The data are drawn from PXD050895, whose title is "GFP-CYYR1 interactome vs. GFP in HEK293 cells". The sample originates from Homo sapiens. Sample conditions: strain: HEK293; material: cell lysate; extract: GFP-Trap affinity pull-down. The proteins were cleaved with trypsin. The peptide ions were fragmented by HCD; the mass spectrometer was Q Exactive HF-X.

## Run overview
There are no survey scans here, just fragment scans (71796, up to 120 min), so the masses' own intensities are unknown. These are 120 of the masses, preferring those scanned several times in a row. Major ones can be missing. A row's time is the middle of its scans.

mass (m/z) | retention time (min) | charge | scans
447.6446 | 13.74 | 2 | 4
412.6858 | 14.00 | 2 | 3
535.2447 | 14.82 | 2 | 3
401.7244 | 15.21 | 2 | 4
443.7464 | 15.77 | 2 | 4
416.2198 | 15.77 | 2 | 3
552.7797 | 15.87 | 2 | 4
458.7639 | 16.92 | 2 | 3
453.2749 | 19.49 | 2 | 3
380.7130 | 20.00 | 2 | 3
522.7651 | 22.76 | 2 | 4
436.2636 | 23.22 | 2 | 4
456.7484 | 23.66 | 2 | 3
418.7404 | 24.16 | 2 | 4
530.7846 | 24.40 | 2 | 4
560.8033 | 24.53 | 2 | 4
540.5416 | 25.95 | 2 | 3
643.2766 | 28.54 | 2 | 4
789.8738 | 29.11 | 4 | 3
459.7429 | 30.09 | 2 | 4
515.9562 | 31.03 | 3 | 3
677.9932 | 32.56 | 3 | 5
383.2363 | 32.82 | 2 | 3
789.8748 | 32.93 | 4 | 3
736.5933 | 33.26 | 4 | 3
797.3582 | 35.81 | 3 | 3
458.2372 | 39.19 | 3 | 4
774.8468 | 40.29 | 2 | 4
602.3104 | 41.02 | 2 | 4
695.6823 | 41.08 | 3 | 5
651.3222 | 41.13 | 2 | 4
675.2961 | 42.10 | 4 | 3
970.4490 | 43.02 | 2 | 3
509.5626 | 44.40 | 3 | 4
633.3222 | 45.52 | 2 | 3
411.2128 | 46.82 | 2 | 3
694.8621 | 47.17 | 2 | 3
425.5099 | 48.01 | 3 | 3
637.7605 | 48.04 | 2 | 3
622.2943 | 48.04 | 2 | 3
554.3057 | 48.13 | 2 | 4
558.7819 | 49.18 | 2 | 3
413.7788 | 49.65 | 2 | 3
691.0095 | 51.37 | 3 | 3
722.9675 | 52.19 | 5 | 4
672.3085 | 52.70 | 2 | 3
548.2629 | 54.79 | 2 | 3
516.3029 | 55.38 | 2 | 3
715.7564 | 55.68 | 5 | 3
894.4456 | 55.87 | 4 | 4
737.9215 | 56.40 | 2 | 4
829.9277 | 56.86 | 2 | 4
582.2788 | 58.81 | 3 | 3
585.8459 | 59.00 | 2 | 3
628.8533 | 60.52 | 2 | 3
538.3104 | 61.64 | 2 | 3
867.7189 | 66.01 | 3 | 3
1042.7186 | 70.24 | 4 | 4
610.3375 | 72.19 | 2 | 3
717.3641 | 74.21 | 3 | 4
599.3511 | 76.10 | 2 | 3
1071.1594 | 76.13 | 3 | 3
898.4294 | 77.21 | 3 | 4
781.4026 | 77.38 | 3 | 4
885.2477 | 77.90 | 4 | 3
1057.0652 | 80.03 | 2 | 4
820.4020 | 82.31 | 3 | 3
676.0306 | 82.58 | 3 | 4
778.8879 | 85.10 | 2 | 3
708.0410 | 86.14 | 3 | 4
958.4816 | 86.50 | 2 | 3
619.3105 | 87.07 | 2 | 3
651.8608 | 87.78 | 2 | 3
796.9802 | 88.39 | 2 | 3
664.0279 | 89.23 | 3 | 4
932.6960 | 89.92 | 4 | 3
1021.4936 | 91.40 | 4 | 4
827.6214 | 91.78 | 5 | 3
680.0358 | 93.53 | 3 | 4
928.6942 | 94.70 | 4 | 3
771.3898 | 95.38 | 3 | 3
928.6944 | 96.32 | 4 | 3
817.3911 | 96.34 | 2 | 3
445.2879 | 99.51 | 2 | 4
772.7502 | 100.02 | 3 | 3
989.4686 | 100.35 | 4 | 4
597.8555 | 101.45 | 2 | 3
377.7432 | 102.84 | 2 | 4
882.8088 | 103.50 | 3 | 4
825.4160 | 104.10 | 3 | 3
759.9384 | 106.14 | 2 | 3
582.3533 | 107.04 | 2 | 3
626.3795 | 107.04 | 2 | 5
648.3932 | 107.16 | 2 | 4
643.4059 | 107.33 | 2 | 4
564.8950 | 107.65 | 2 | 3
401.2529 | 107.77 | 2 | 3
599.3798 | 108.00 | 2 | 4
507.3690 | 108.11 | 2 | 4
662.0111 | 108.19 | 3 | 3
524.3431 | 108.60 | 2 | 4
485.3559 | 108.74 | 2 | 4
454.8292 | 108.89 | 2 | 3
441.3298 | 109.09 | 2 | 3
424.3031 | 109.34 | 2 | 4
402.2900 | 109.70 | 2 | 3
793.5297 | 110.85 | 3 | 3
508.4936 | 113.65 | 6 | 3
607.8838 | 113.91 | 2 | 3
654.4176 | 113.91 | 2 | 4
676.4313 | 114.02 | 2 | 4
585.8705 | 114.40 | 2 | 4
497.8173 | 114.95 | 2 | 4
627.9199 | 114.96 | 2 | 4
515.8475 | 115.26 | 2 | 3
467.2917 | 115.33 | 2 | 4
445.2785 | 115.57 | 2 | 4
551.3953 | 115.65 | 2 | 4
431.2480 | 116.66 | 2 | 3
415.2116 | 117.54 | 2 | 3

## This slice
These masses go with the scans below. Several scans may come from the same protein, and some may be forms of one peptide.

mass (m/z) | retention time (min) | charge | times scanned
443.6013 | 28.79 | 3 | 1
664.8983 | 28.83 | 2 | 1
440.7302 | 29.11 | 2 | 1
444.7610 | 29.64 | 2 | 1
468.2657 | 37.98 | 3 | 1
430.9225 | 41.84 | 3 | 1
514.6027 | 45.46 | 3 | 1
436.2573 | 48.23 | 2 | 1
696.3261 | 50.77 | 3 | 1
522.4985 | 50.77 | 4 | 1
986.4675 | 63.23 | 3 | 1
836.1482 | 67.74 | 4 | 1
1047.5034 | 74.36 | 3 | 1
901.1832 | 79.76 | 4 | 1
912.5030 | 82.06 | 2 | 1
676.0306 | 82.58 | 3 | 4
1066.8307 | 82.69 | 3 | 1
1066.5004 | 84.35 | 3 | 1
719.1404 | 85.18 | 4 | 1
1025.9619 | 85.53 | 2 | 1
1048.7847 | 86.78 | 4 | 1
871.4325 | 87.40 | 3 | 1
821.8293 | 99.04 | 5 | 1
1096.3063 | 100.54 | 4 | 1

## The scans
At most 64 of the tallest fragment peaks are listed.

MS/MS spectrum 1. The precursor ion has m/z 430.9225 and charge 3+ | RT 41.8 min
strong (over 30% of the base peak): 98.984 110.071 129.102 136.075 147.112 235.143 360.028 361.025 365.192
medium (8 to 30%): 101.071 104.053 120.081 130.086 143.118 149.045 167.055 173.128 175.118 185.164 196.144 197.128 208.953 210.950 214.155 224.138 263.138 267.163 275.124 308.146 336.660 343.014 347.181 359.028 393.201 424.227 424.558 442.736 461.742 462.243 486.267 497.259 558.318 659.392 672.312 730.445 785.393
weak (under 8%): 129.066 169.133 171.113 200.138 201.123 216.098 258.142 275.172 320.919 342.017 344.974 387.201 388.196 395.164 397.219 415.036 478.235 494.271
Proposed peptide: HINPVAASLIQK, very likely
Source protein: Serine/threonine-protein kinase PLK1 (PLK1, P53350)
What each peak is: 101.07 is imm Q, 110.07 is imm H, 129.10 is y1-18, 130.09 is y1-17, 147.11 is y1, 258.14 is y2-17, 275.17 is y2, 347.18 is b3-18, 365.19 is b3, 387.20 is b8-17^2+, 462.24 is b4, 730.45 is y7

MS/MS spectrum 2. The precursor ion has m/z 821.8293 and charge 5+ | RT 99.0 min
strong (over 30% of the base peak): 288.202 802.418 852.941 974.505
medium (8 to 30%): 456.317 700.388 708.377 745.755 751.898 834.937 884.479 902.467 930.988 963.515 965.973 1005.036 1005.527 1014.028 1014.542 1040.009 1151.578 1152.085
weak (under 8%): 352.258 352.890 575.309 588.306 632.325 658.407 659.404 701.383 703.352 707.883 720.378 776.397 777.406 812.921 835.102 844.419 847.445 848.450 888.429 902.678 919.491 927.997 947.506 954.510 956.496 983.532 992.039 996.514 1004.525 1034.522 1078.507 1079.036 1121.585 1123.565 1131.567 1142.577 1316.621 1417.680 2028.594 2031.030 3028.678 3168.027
Proposed peptide: TLKLTTPTYGDLNHLVSATMSGVTTCLRFPGQLNADLR, very likely
Source protein: Tubulin beta chain (TUBB, P07437) (or a close relative)
What each peak is: 288.20 is y2, 456.32 is b4, 588.31 is y5, 658.41 is b6, 700.39 is y12^2+, 701.38 is y6, 751.90 is y13^2+, 802.42 is y14^2+, 834.94 is b15^2+, 844.42 is y15-17^2+, 852.94 is y15^2+, 884.48 is b16^2+, 902.47 is y16^2+, 919.49 is b17-17^2+, 928.00 is b17^2+, 930.99 is y17^2+, 954.51 is b18-18^2+, 963.52 is b18^2+, 965.97 is y18-17^2+, 974.51 is y18^2+, 983.53 is y9, 1005.04 is b19-18^2+, 1005.53 is b19-17^2+, 1014.03 is b19^2+, 1040.01 is y19^2+, 1142.58 is b22-18^2+, 1151.58 is b22^2+, 1152.09 is b22^2+ isotope

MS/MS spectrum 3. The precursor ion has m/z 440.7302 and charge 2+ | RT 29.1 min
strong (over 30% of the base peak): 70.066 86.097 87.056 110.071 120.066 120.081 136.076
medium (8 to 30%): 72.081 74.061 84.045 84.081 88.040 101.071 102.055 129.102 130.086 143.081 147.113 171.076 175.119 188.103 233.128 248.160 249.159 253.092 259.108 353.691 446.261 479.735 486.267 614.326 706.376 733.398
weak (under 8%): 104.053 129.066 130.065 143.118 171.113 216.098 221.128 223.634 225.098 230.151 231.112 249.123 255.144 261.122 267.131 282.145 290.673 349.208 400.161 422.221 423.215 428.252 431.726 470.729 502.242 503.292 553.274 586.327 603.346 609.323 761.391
Proposed peptide: no confident match

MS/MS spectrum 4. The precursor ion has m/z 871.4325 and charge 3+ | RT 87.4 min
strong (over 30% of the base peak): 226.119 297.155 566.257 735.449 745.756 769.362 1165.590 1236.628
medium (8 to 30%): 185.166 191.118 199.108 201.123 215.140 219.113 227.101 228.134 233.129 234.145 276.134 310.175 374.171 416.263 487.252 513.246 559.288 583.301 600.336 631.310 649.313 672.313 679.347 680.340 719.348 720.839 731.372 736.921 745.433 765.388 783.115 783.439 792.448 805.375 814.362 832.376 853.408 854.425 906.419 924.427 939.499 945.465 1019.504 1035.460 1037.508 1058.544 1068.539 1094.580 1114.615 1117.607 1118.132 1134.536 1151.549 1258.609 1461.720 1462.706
Proposed peptide: TPSYSISSTLNPQAPEFILGCTASK, near certain
Source protein: Ubiquitin carboxyl-terminal hydrolase 10 (USP10, Q14694)
What each peak is: 199.11 is b2, 234.15 is y2, 297.16 is internal PQA, 374.17 is internal PEF, 487.25 is internal PEFI, 566.26 is y6, 583.30 is y11^2+, 600.34 is internal PEFIL, 631.31 is b6-18, 649.31 is b6, 679.35 is y7, 731.37 is y14^2+, 805.38 is b8-18, 906.42 is b9-18, 924.43 is b9, 939.50 is y9, 1019.50 is b10-18, 1037.51 is b10, 1068.54 is y10, 1134.54 is b11-17, 1151.55 is b11, 1165.59 is y11, 1236.63 is y12, 1461.72 is y14

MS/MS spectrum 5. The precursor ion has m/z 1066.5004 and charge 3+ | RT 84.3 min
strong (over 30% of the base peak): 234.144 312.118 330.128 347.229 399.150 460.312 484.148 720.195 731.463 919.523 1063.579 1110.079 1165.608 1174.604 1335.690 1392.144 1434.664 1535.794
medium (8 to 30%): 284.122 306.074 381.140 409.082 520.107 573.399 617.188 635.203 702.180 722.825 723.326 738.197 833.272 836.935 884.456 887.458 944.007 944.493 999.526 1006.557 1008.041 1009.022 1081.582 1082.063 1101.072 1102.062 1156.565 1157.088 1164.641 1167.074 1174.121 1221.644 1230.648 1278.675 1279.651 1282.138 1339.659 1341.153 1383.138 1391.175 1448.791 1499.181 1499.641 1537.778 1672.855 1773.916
Proposed peptide: EAESCDCLQGFQLTHSLGGGTGSGMGTLLISK, toss-up; EAESCDCLQGFQLTHSLGGGTGSGMGTLLLSK, toss-up
Source protein: Tubulin beta chain (TUBB, P07437) (or a close relative)
What each peak is, assuming the first: 234.14 is y2, 306.07 is internal SCD, 312.12 is b3-18, 330.13 is b3, 347.23 is y3, 399.15 is b4-18, 409.08 is internal SCDC, 460.31 is y4, 573.40 is y5, 617.19 is b6-18, 635.20 is b6, 720.20 is b7-18, 731.46 is y7, 738.20 is b7, 833.27 is b8-18, 836.94 is y18^2+, 887.46 is y19^2+, 919.52 is y9, 944.01 is y20^2+, 999.53 is y21-17^2+, 1006.56 is y10, 1008.04 is y21^2+, 1063.58 is y11, 1081.58 is y22^2+, 1101.07 is y23-18^2+, 1110.08 is y23^2+, 1164.64 is y12, 1165.61 is y24-17^2+, 1174.12 is y24^2+, 1221.64 is y13, 1230.65 is y25^2+, 1278.68 is y14, 1282.14 is y26^2+, 1335.69 is y15, 1339.66 is y27^2+, 1391.18 is y28^2+, 1434.66 is y29^2+, 1448.79 is y16, 1499.18 is y30^2+, 1535.79 is y17, 1672.86 is y18, 1773.92 is y19

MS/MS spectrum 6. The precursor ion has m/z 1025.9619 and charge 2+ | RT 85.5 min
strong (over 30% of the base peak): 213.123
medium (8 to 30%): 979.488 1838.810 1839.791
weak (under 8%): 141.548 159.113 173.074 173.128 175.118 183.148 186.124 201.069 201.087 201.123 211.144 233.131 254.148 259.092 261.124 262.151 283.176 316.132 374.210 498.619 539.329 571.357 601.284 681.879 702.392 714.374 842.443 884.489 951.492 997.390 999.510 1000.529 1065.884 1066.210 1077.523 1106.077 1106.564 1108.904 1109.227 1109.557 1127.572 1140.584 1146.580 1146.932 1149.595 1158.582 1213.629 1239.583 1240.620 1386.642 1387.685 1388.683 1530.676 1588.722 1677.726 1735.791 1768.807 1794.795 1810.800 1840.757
Proposed peptide: ISAEEALQHPYFSDFCPP, near certain
Source protein: Cyclin-dependent kinase 5 (CDK5, Q00535)
What each peak is: 173.07 is internal CP-28, 173.13 is a2, 201.07 is internal CP, 201.09 is internal AE, 201.12 is b2, 213.12 is y2, 254.15 is b3-18, 259.09 is internal EE, 261.12 is internal PY, 316.13 is y3, 601.28 is b6, 714.37 is b7, 951.49 is a9, 979.49 is b9, 1239.58 is b11, 1386.64 is b12, 1588.72 is b14, 1735.79 is b15, 1810.80 is a16, 1838.81 is b16

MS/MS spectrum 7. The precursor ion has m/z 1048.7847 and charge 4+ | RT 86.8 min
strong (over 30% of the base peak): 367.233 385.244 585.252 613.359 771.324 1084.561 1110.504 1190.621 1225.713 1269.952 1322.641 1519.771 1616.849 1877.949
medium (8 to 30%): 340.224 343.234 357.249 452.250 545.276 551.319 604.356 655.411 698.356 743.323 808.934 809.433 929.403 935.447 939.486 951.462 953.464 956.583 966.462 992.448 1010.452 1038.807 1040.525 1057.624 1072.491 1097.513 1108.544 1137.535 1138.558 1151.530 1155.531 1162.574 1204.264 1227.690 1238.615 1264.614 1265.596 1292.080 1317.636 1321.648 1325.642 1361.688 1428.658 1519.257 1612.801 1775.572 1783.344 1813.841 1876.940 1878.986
Proposed peptide: LLGTPTEEQWPSMTKLPDYKPYPMYPATTSLVNVVPK, very likely
Source protein: Cyclin-dependent kinase 5 (CDK5, Q00535)
What each peak is: 343.23 is y3, 357.25 is a4, 367.23 is b4-18, 385.24 is b4, 545.28 is internal PSMTK, 585.25 is internal PTEEQ, 604.36 is y12-18^2+, 613.36 is y12^2+, 655.41 is y6, 771.32 is internal PTEEQW, 808.93 is y15^2+, 809.43 is y15^2+ isotope, 935.45 is b24^3+, 951.46 is b9-18, 956.58 is y9, 1057.62 is y10, 1084.56 is y19^2+, 1137.54 is b10-18, 1138.56 is b10-17, 1190.62 is y21^2+, 1225.71 is y12, 1269.95 is y33^3+, 1321.65 is b12-18, 1322.64 is y35^3+, 1616.85 is y15

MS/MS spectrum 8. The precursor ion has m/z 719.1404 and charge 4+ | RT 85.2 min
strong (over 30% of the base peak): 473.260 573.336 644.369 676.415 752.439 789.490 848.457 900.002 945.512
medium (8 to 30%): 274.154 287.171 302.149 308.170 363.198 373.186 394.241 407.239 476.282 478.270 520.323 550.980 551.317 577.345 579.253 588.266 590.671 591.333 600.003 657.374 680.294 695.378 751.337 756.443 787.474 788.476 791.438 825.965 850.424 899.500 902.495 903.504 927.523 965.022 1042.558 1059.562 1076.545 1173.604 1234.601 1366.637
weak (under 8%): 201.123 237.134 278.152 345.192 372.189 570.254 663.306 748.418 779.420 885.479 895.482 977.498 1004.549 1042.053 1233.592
Proposed peptide: KLAVNMVPFPRLHFFMPGFAPLTSR, near certain
Source protein: Tubulin beta chain (TUBB, P07437) (or a close relative)
What each peak is: 287.17 is y5^2+, 302.15 is internal PGF, 363.20 is y3, 373.19 is internal PGFA, 473.26 is y9^2+, 476.28 is y4, 550.98 is b14^3+, 551.32 is b14^3+ isotope, 573.34 is y5, 600.00 is b15^3+, 644.37 is y6, 657.37 is b6, 748.42 is internal PFPRLH, 752.44 is b13^2+, 756.44 is b7, 791.44 is y7, 825.97 is b14^2+, 848.46 is y8, 899.50 is b15^2+, 900.00 is b15^2+ isotope, 945.51 is y9, 965.02 is b16^2+, 1004.55 is b17-18^2+, 1042.05 is b18^2+, 1059.56 is y18^2+, 1076.55 is y10

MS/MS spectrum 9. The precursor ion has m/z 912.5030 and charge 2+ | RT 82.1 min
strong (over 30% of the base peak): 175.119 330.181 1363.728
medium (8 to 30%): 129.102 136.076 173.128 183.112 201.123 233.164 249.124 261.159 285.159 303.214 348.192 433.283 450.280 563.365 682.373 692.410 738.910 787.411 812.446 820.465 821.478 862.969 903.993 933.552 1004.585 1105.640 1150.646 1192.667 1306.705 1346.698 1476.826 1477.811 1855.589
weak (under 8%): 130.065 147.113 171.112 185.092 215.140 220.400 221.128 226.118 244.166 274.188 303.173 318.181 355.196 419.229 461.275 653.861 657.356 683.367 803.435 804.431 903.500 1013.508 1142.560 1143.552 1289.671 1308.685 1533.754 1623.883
Proposed peptide: VTFIGNSTAIQELFKR, near certain
Source protein: Tubulin beta chain (TUBB, P07437)
What each peak is: 171.11 is internal IG, 173.13 is a2, 175.12 is y1, 183.11 is b2-18, 201.12 is b2, 221.13 is internal TF-28, 233.16 is internal FI-28, 249.12 is internal TF, 261.16 is internal FI, 303.21 is y2, 318.18 is internal FIG, 330.18 is b3-18, 348.19 is b3, 419.23 is internal TFIG, 433.28 is a4, 450.28 is y3, 461.28 is b4, 563.37 is y4, 653.86 is y11^2+, 682.37 is y12^2+, 692.41 is y5, 738.91 is y13^2+, 803.44 is y6-17, 812.45 is y14^2+, 820.47 is y6, 862.97 is y15^2+, 903.50 is parent-18^2+, 903.99 is parent-17^2+, 933.55 is y7, 1004.59 is y8, 1105.64 is y9, 1192.67 is y10, 1289.67 is y11-17, 1306.71 is y11, 1346.70 is y12-17, 1363.73 is y12, 1476.83 is y13, 1623.88 is y14

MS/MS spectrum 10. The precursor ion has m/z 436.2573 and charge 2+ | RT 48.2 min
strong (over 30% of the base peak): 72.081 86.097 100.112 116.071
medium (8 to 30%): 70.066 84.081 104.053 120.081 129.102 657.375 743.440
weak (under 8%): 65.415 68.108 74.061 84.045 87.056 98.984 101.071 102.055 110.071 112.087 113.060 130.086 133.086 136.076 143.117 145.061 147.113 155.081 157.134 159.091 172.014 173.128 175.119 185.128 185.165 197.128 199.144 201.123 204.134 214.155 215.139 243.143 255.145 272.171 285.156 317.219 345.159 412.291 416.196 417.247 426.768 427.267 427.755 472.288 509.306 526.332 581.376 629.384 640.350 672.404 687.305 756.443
Proposed peptide: KLAVNMVP, very likely
Source protein: Tubulin beta chain (TUBB, P07437) (or a close relative)
What each peak is: 70.07 is imm P, 72.08 is imm V, 84.08 is imm K-17, 86.10 is imm L/I, 87.06 is imm N, 104.05 is imm M, 116.07 is y1, 157.13 is internal LA-28, 185.13 is internal LA, 197.13 is y2-18, 215.14 is y2, 285.16 is internal AVN, 345.16 is internal VNM, 412.29 is b4, 416.20 is internal AVNM, 509.31 is b5-17, 526.33 is b5, 629.38 is a6, 640.35 is b6-17, 657.38 is b6, 756.44 is b7

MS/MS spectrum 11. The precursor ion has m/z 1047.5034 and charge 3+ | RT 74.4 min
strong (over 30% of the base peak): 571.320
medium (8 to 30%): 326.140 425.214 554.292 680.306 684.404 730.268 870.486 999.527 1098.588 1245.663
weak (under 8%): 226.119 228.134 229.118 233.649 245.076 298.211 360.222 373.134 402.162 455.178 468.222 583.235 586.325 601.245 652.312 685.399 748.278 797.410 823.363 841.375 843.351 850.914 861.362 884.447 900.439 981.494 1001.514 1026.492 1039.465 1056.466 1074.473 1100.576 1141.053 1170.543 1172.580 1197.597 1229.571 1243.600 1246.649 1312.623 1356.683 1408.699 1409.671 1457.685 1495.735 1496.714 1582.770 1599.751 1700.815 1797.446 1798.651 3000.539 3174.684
Proposed peptide: EVDEQM(+15.99)LNVQNKNSSYFVEWIPNNVK, near certain
Source protein: Tubulin beta chain (TUBB, P07437) (or a close relative)
What each peak is: 228.13 is internal LN, 229.12 is b2, 245.08 is internal DE, 326.14 is b3-18, 360.22 is y3, 373.13 is internal DEQ, 425.21 is internal PNNV, 455.18 is b4-18, 554.29 is y5-17, 571.32 is y5, 583.24 is b5-18, 601.25 is b5, 684.40 is y6, 730.27 is b6-18, 748.28 is b6, 823.36 is b14^2+, 843.35 is b7-18, 861.36 is b7, 870.49 is y7, 999.53 is y8, 1056.47 is b9-18, 1074.47 is b9, 1098.59 is y9, 1245.66 is y10, 1408.70 is y11, 1495.74 is y12, 1582.77 is y13

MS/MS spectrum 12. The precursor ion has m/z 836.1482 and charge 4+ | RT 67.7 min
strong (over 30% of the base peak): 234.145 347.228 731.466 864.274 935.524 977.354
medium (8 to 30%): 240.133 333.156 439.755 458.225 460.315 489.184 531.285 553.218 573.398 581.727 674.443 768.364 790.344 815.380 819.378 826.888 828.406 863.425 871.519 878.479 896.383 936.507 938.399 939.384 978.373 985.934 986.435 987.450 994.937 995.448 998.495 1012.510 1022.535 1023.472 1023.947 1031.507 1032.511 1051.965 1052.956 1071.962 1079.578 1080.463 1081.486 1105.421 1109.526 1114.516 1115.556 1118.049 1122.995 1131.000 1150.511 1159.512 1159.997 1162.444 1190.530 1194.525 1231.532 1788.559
Proposed peptide: KEAESCDCLQGFQLTHSLGGGTGSGM(+15.99)GTLLISK, toss-up; KEAESCDCLQGFQLTHSLGGGTGSGM(+15.99)GTLLLSK, toss-up
Source protein: Tubulin beta chain (TUBB, P07437) (or a close relative)
What each peak is, assuming the first: 234.15 is y2, 240.13 is b2-18, 333.16 is internal QGF, 347.23 is y3, 439.76 is y8^2+, 458.23 is b4, 460.32 is y4, 531.29 is y11-18^2+, 573.40 is y5, 674.44 is y6, 731.47 is y7, 871.52 is y9-64, 935.52 is y9, 1079.58 is y11, 1081.49 is b21^2+, 1123.00 is b22-18^2+

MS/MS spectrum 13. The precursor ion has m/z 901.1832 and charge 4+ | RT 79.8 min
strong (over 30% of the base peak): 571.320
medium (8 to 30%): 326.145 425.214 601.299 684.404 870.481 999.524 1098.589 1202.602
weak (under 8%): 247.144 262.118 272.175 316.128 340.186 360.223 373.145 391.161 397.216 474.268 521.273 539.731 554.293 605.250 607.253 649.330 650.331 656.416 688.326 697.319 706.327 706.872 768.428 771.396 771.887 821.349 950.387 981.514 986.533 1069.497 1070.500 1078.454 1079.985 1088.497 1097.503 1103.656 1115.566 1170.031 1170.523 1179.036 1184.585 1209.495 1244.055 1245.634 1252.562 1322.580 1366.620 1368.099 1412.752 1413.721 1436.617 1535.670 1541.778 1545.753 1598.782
Against scan 11, the neutral mass is about 461.22 Da heavier. Recurring here: that scan's y3, y5, y6, y7, y8 and y9. Moved by the same mass: scan 11's b6 to 1209.50 (b10 here), b7 to 1322.58 (b11 here), b9 to 1535.67 (b13 here).
Proposed peptide: MSMKEVDEQMLNVQNKNSSYFVEWIPNNVK, near certain
Source protein: Tubulin beta chain (TUBB, P07437) (or a close relative)
What each peak is: 247.14 is internal FV, 316.13 is internal EW, 326.15 is internal PNN, 360.22 is y3, 425.21 is internal PNNV, 474.27 is y4, 539.73 is b9^2+, 554.29 is y5-17, 571.32 is y5, 605.25 is b10^2+, 607.25 is b5, 684.40 is y6, 706.33 is b6, 821.35 is b7, 870.48 is y7, 950.39 is b8, 981.51 is y8-18, 999.52 is y8, 1078.45 is b9, 1088.50 is b19-18^2+, 1097.50 is b19^2+, 1098.59 is y9, 1170.03 is b20-18^2+, 1170.52 is b20-17^2+, 1179.04 is b20^2+, 1209.50 is b10, 1244.06 is b21-17^2+, 1252.56 is b21^2+, 1322.58 is b11, 1366.62 is b23^2+, 1436.62 is b12, 1535.67 is b13

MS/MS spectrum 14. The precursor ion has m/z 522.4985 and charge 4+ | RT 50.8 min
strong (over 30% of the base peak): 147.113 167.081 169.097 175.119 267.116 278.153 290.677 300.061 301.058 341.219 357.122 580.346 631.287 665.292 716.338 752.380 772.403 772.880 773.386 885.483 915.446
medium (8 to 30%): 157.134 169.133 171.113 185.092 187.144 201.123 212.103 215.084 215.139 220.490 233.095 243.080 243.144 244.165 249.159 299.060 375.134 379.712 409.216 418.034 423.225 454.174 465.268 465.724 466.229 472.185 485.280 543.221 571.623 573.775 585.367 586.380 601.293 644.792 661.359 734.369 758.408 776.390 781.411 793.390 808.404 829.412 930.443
Proposed peptide: EMNPALGIDCLHKGTNDMK, near certain
Source protein: T-complex protein 1 subunit epsilon (CCT5, P48643)
What each peak is: 147.11 is y1, 233.10 is a2, 243.08 is b2-18, 278.15 is y2, 357.12 is b3-18, 375.13 is b3, 454.17 is b4-18, 465.72 is y8^2+, 466.23 is y8^2+ isotope, 472.19 is b4, 543.22 is b5, 571.62 is y16^3+, 573.78 is y10^2+, 631.29 is y11^2+, 665.29 is y6, 716.34 is y13^2+, 772.88 is y14^2+, 773.39 is y14^2+ isotope, 793.39 is y7, 808.40 is y15^2+, 930.44 is y8

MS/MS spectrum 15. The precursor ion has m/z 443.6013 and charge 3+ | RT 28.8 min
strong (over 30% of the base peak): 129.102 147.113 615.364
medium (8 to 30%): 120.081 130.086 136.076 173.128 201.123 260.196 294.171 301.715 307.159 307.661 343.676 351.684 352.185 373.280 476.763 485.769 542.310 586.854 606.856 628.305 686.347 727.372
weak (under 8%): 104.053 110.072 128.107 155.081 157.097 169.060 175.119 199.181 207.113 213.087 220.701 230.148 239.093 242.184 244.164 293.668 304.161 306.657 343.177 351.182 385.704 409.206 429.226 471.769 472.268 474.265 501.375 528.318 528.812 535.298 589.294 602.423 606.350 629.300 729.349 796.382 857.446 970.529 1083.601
Proposed peptide: VGGRLEDTKLIK, near certain
Source protein: T-complex protein 1 subunit epsilon (CCT5, P48643)
What each peak is: 129.10 is a2, 130.09 is y1-17, 147.11 is y1, 157.10 is b2, 230.15 is internal TK, 242.18 is y2-18, 260.20 is y2, 301.72 is y5^2+, 373.28 is y3, 501.38 is y4, 535.30 is b10^2+, 586.85 is y10^2+, 602.42 is y5, 615.36 is y11^2+, 727.37 is b7

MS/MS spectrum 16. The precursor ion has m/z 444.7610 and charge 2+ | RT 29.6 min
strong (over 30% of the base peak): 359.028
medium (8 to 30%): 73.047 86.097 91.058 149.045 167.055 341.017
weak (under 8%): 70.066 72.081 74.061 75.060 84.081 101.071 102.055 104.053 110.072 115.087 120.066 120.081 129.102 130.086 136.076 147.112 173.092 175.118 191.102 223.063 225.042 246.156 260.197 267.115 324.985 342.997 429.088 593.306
Proposed peptide: KQQISLAT, toss-up
Source protein: T-complex protein 1 subunit epsilon (CCT5, P48643), if the peptide is right
What each peak is: 74.06 is imm T, 84.08 is imm K-17, 86.10 is imm L/I, 101.07 is imm Q, 102.06 is y1-18, 120.07 is y1, 173.09 is y2-18, 191.10 is y2

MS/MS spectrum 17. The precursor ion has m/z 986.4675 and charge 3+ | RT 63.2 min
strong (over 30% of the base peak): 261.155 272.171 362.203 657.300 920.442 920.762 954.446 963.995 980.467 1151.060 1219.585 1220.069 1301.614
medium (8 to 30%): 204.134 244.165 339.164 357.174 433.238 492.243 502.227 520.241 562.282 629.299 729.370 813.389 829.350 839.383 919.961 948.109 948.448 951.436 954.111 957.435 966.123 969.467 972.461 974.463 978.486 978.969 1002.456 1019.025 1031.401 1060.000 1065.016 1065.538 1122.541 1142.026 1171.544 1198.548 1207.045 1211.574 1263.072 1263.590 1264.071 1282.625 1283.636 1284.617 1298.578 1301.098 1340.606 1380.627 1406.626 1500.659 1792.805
Proposed peptide: PTGTYHGDSDLQLDRISVYYNEATGGK, near certain
Source protein: Tubulin beta chain (TUBB, P07437)
What each peak is: 204.13 is y2, 261.16 is y3, 339.16 is b4-18, 357.17 is b4, 362.20 is y4, 433.24 is y5, 492.24 is a5, 502.23 is b5-18, 520.24 is b5, 562.28 is y6, 629.30 is a6, 657.30 is b6, 729.37 is y13^2+, 829.35 is b8, 839.38 is y8, 920.44 is b17-17^2+, 954.11 is y26^3+, 954.45 is y26^3+ isotope, 964.00 is y17^2+, 969.47 is b18-18^2+, 978.49 is b18^2+, 980.47 is parent-18^3+, 1002.46 is y9, 1031.40 is b10, 1060.00 is b19^2+, 1065.02 is y19^2+, 1122.54 is y20^2+, 1142.03 is y21-18^2+, 1151.06 is y21^2+, 1171.54 is y11-17, 1198.55 is b21^2+, 1219.59 is y22^2+, 1263.07 is b22^2+, 1283.64 is y12-18, 1284.62 is y12-17, 1298.58 is b23^2+, 1301.10 is y23^2+, 1301.61 is y12, 1340.61 is b24-17^2+, 1500.66 is b14

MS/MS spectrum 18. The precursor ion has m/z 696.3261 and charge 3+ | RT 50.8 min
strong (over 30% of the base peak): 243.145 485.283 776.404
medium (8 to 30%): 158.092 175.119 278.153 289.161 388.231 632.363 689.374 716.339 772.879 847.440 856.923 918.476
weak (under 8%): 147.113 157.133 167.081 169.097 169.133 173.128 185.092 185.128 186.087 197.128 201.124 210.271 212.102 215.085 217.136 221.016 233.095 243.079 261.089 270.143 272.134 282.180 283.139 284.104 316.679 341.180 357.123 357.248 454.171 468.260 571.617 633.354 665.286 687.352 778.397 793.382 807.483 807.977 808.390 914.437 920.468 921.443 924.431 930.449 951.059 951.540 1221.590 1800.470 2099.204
The same neutral mass as scan 14, in a different charge state and at about the same time. Shared peaks include scan 14's y2, y6, y7, y8, y13^2+, y14^2+, y15^2+ and y16^3+.
Proposed peptide: EMNPALGIDCLHKGTNDMK, near certain
Source protein: T-complex protein 1 subunit epsilon (CCT5, P48643)
What each peak is: 147.11 is y1, 233.10 is a2, 243.08 is b2-18, 261.09 is b2, 278.15 is y2, 357.12 is b3-18, 454.17 is b4-18, 571.62 is y16^3+, 665.29 is y6, 716.34 is y13^2+, 772.88 is y14^2+, 793.38 is y7, 808.39 is y15^2+, 856.92 is y16^2+, 930.45 is y8

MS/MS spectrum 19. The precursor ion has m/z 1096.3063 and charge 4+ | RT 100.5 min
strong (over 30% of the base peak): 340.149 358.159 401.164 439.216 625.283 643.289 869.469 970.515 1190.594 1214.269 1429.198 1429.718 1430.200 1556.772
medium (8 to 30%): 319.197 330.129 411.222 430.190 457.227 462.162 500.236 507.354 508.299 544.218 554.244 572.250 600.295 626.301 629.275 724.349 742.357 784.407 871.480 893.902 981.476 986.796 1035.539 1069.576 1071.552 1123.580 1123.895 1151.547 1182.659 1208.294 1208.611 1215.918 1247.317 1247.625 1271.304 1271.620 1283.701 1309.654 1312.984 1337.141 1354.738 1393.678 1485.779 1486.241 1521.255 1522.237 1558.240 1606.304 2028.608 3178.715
Proposed peptide: unidentified

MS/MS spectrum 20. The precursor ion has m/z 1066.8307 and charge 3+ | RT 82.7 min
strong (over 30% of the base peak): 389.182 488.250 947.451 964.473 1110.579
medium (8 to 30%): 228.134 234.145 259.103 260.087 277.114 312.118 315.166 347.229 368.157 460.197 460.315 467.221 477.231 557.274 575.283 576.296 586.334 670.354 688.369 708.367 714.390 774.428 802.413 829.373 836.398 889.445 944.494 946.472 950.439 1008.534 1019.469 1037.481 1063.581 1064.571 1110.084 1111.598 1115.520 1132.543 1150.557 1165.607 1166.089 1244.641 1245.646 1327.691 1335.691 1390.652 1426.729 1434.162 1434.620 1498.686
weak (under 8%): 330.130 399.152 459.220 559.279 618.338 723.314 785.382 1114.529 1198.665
Proposed peptide: EAESCDCLQGFQ(+0.98)LTHSLGGGTGSGMGTLLISK, long shot; EAESCDCLQGFQ(+0.98)LTHSLGGGTGSGMGTLLLSK, long shot; EAESCDCLQ(+0.98)GFQLTHSLGGGTGSGMGTLLISK, long shot; EAESCDCLQGFQLTHSLGGGTGSGMGTLLISK at M+1, long shot
Source protein: Tubulin beta chain (TUBB, P07437) (or a close relative), if the peptide is right
What each peak is, assuming the first: 234.15 is y2, 312.12 is b3-18, 330.13 is b3, 347.23 is y3, 399.15 is b4-18, 460.32 is y4, 1008.53 is y21^2+, 1063.58 is y11, 1110.58 is y23^2+, 1165.61 is y24-18^2+, 1166.09 is y24-17^2+, 1335.69 is y15

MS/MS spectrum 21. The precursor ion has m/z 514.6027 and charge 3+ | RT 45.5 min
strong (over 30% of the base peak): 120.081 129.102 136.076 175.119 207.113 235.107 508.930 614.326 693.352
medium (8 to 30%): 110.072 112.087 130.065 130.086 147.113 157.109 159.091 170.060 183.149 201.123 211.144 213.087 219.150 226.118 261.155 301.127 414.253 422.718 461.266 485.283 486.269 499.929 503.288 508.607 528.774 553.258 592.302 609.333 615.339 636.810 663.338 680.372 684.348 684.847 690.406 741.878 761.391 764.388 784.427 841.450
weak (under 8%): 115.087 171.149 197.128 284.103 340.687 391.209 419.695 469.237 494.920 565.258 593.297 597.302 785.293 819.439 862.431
Proposed peptide: RISEQFTAMFRR, near certain
Source protein: Tubulin beta chain (TUBB, P07437) (or a close relative)
What each peak is: 112.09 is imm R-17, 120.08 is imm F, 157.11 is y1-18, 175.12 is y1, 201.12 is internal IS, 340.69 is y5^2+, 391.21 is y6^2+, 422.72 is b7-18^2+, 461.27 is y3-17, 469.24 is b4-17, 486.27 is b4, 508.61 is parent-18^3+, 508.93 is parent-17^3+, 528.77 is y8^2+, 592.30 is y4-17, 593.30 is y9^2+, 597.30 is b5-17, 609.33 is y4, 614.33 is b5, 636.81 is y10^2+, 663.34 is y5-17, 680.37 is y5, 684.35 is b11^2+, 684.85 is y11-17^2+, 693.35 is y11^2+, 761.39 is b6, 764.39 is y6-17, 862.43 is b7
Looks chimeric with: WGGLEAPAAR, 2+, precursor 514.27. Ions: 301.13 is b3, 485.28 is y5, 784.43 is y8, 841.45 is y9

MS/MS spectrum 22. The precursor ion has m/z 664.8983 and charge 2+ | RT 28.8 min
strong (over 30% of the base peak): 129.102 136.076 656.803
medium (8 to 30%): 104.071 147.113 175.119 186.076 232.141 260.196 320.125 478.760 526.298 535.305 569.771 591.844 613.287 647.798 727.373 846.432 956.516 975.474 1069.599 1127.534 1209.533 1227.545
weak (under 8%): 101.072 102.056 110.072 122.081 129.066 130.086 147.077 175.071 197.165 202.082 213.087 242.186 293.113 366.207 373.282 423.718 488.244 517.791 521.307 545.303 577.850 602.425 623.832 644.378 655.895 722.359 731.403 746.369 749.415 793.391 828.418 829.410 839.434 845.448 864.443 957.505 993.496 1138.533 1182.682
The same neutral mass as scan 15, in a different charge state and at about the same time. Recurring here: that scan's b7, b10^2+, y1, y2, y3 and y5.
Proposed peptide: VGGRLEDTKLIK, very likely
Source protein: T-complex protein 1 subunit epsilon (CCT5, P48643)
What each peak is: 102.06 is imm E, 129.10 is a2, 130.09 is y1-17, 147.11 is y1, 242.19 is y2-18, 260.20 is y2, 373.28 is y3, 478.76 is b9^2+, 526.30 is b10-18^2+, 535.31 is b10^2+, 577.85 is y10-18^2+, 591.84 is b11^2+, 602.43 is y5, 655.90 is parent-18^2+, 727.37 is b7, 828.42 is b8, 956.52 is b9, 1069.60 is b10, 1182.68 is b11

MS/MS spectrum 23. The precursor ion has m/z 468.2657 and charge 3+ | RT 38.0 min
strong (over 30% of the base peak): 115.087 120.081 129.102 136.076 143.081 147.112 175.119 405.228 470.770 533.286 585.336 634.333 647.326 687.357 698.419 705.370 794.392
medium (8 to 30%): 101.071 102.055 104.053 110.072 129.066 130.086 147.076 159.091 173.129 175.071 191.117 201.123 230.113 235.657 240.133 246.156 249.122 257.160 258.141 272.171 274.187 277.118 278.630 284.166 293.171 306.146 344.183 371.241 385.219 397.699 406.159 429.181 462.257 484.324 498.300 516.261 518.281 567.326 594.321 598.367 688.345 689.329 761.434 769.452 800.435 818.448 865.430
Proposed peptide: KQQISLATQMVR, near certain
Source protein: T-complex protein 1 subunit epsilon (CCT5, P48643)
What each peak is: 101.07 is imm Q, 104.05 is imm M, 120.08 is b2-18^2+, 173.13 is internal IS-28, 175.12 is y1, 201.12 is internal IS, 230.11 is internal TQ, 240.13 is b2-17, 257.16 is b2, 274.19 is y2, 284.17 is b5-18^2+, 293.17 is b5^2+, 344.18 is y6-18^2+, 385.22 is b3, 405.23 is y3, 462.26 is parent-18^3+, 498.30 is b4, 516.26 is y4-17, 533.29 is y4, 567.33 is b5-18, 585.34 is b5, 634.33 is y5, 687.36 is y6-18, 688.35 is y6-17, 698.42 is b6, 705.37 is y6, 769.45 is b7, 800.44 is y7-18, 818.45 is y7
Looks chimeric with: SSYNLVPR, 2+, precursor 468.25. Ions: 175.07 is b2, 272.17 is y2, 371.24 is y3, 484.32 is y4, 598.37 is y5, 761.43 is y6

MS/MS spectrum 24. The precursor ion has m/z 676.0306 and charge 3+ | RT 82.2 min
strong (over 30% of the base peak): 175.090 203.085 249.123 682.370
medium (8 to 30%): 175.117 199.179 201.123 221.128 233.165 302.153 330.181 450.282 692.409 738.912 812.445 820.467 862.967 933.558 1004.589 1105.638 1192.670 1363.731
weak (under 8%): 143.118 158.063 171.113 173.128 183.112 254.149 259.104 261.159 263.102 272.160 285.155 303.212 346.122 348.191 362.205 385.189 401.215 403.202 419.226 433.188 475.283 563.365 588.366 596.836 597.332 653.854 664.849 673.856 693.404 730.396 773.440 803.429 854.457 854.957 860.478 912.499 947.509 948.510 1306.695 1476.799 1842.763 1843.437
Compared with scan 9, the neutral mass is about 202.08 Da heavier. Recurring here: that scan's y11, y11^2+, y12, y12^2+, y13, y13^2+, y14^2+ and y15^2+. Moved by the same mass: that scan's b2 to 403.20 (b4 here).
Proposed peptide: MAVTFIGNSTAIQELFKR, near certain
Source protein: Tubulin beta chain (TUBB, P07437)
What each peak is: 143.12 is internal AV-28, 171.11 is internal AV, 173.13 is internal VT-28, 175.09 is a2, 175.12 is y1, 183.11 is internal VT-18, 201.12 is internal VT, 203.09 is b2, 221.13 is internal TF-28, 233.17 is internal FI-28, 249.12 is internal TF, 254.15 is internal AVT-18, 259.10 is internal GNS, 261.16 is internal FI, 272.16 is internal AVT, 285.16 is internal IGN, 302.15 is b3, 303.21 is y2, 330.18 is internal VTF-18, 348.19 is internal VTF, 362.21 is internal TFI, 385.19 is b4-18, 403.20 is b4, 419.23 is internal AVTF, 450.28 is y3, 563.37 is y4, 596.84 is y10^2+, 597.33 is y10^2+ isotope, 653.85 is y11^2+, 673.86 is y12-17^2+, 682.37 is y12^2+, 692.41 is y5, 730.40 is y13-17^2+, 738.91 is y13^2+, 803.43 is y6-17, 812.45 is y14^2+, 820.47 is y6, 854.46 is y15-17^2+, 854.96 is y15-17^2+ isotope, 862.97 is y15^2+, 912.50 is y16^2+, 933.56 is y7, 1004.59 is y8, 1105.64 is y9, 1192.67 is y10, 1306.70 is y11, 1363.73 is y12, 1476.80 is y13

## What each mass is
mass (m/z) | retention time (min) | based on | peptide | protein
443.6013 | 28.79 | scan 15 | VGGRLEDTKLIK | CCT5
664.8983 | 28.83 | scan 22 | VGGRLEDTKLIK | CCT5
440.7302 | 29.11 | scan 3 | not assigned | -
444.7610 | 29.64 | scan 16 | KQQISLAT (only a guess) | CCT5, if the peptide is right
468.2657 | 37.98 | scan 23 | KQQISLATQMVR | CCT5
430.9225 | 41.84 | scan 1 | HINPVAASLIQK | PLK1
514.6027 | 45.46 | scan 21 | RISEQFTAMFRR | TUBB (or a close relative)
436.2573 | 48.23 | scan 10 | KLAVNMVP | TUBB (or a close relative)
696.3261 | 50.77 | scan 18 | EMNPALGIDCLHKGTNDMK | CCT5
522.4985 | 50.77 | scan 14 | EMNPALGIDCLHKGTNDMK | CCT5
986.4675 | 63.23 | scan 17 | PTGTYHGDSDLQLDRISVYYNEATGGK | TUBB
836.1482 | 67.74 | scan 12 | KEAESCDCLQGFQLTHSLGGGTGSGM(+15.99)GTLLISK (I or L uncertain) | TUBB (or a close relative)
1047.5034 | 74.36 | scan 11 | EVDEQM(+15.99)LNVQNKNSSYFVEWIPNNVK | TUBB (or a close relative)
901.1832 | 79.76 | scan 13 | MSMKEVDEQMLNVQNKNSSYFVEWIPNNVK | TUBB (or a close relative)
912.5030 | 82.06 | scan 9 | VTFIGNSTAIQELFKR | TUBB
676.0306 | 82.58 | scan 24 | MAVTFIGNSTAIQELFKR | TUBB
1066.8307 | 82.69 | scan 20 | EAESCDCLQGFQ(+0.98)LTHSLGGGTGSGMGTLLISK (only a guess) | TUBB (or a close relative), if the peptide is right
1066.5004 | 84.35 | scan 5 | EAESCDCLQGFQLTHSLGGGTGSGMGTLLISK (I or L uncertain) | TUBB (or a close relative)
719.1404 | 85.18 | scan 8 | KLAVNMVPFPRLHFFMPGFAPLTSR | TUBB (or a close relative)
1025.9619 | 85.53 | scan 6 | ISAEEALQHPYFSDFCPP | CDK5
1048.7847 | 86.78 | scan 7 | LLGTPTEEQWPSMTKLPDYKPYPMYPATTSLVNVVPK | CDK5
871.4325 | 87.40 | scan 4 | TPSYSISSTLNPQAPEFILGCTASK | USP10
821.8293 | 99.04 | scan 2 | TLKLTTPTYGDLNHLVSATMSGVTTCLRFPGQLNADLR | TUBB (or a close relative)
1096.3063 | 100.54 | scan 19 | not assigned | -

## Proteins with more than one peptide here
- Scans 2, 5, 8, 9, 10, 11, 12, 13, 17, 21 and 24: 11 peptides of Tubulin beta chain (TUBB, P07437). These scans cover residues 32-58, 122-154, 214-276, 321-350 and 363-391 of its 444 residues. 8 of the peptides could also come from a close relative. Scan 20 may belong here too.
- Scans 6 and 7: 2 peptides of Cyclin-dependent kinase 5 (CDK5, Q00535). These scans cover residues 218-254 and 275-292 of its 292 residues.
- Scans 14, 15, 18, 22 and 23: 3 peptides of T-complex protein 1 subunit epsilon (CCT5, P48643). These scans cover residues 215-226, 484-502 and 514-525 of its 541 residues. Scan 16 may belong here too.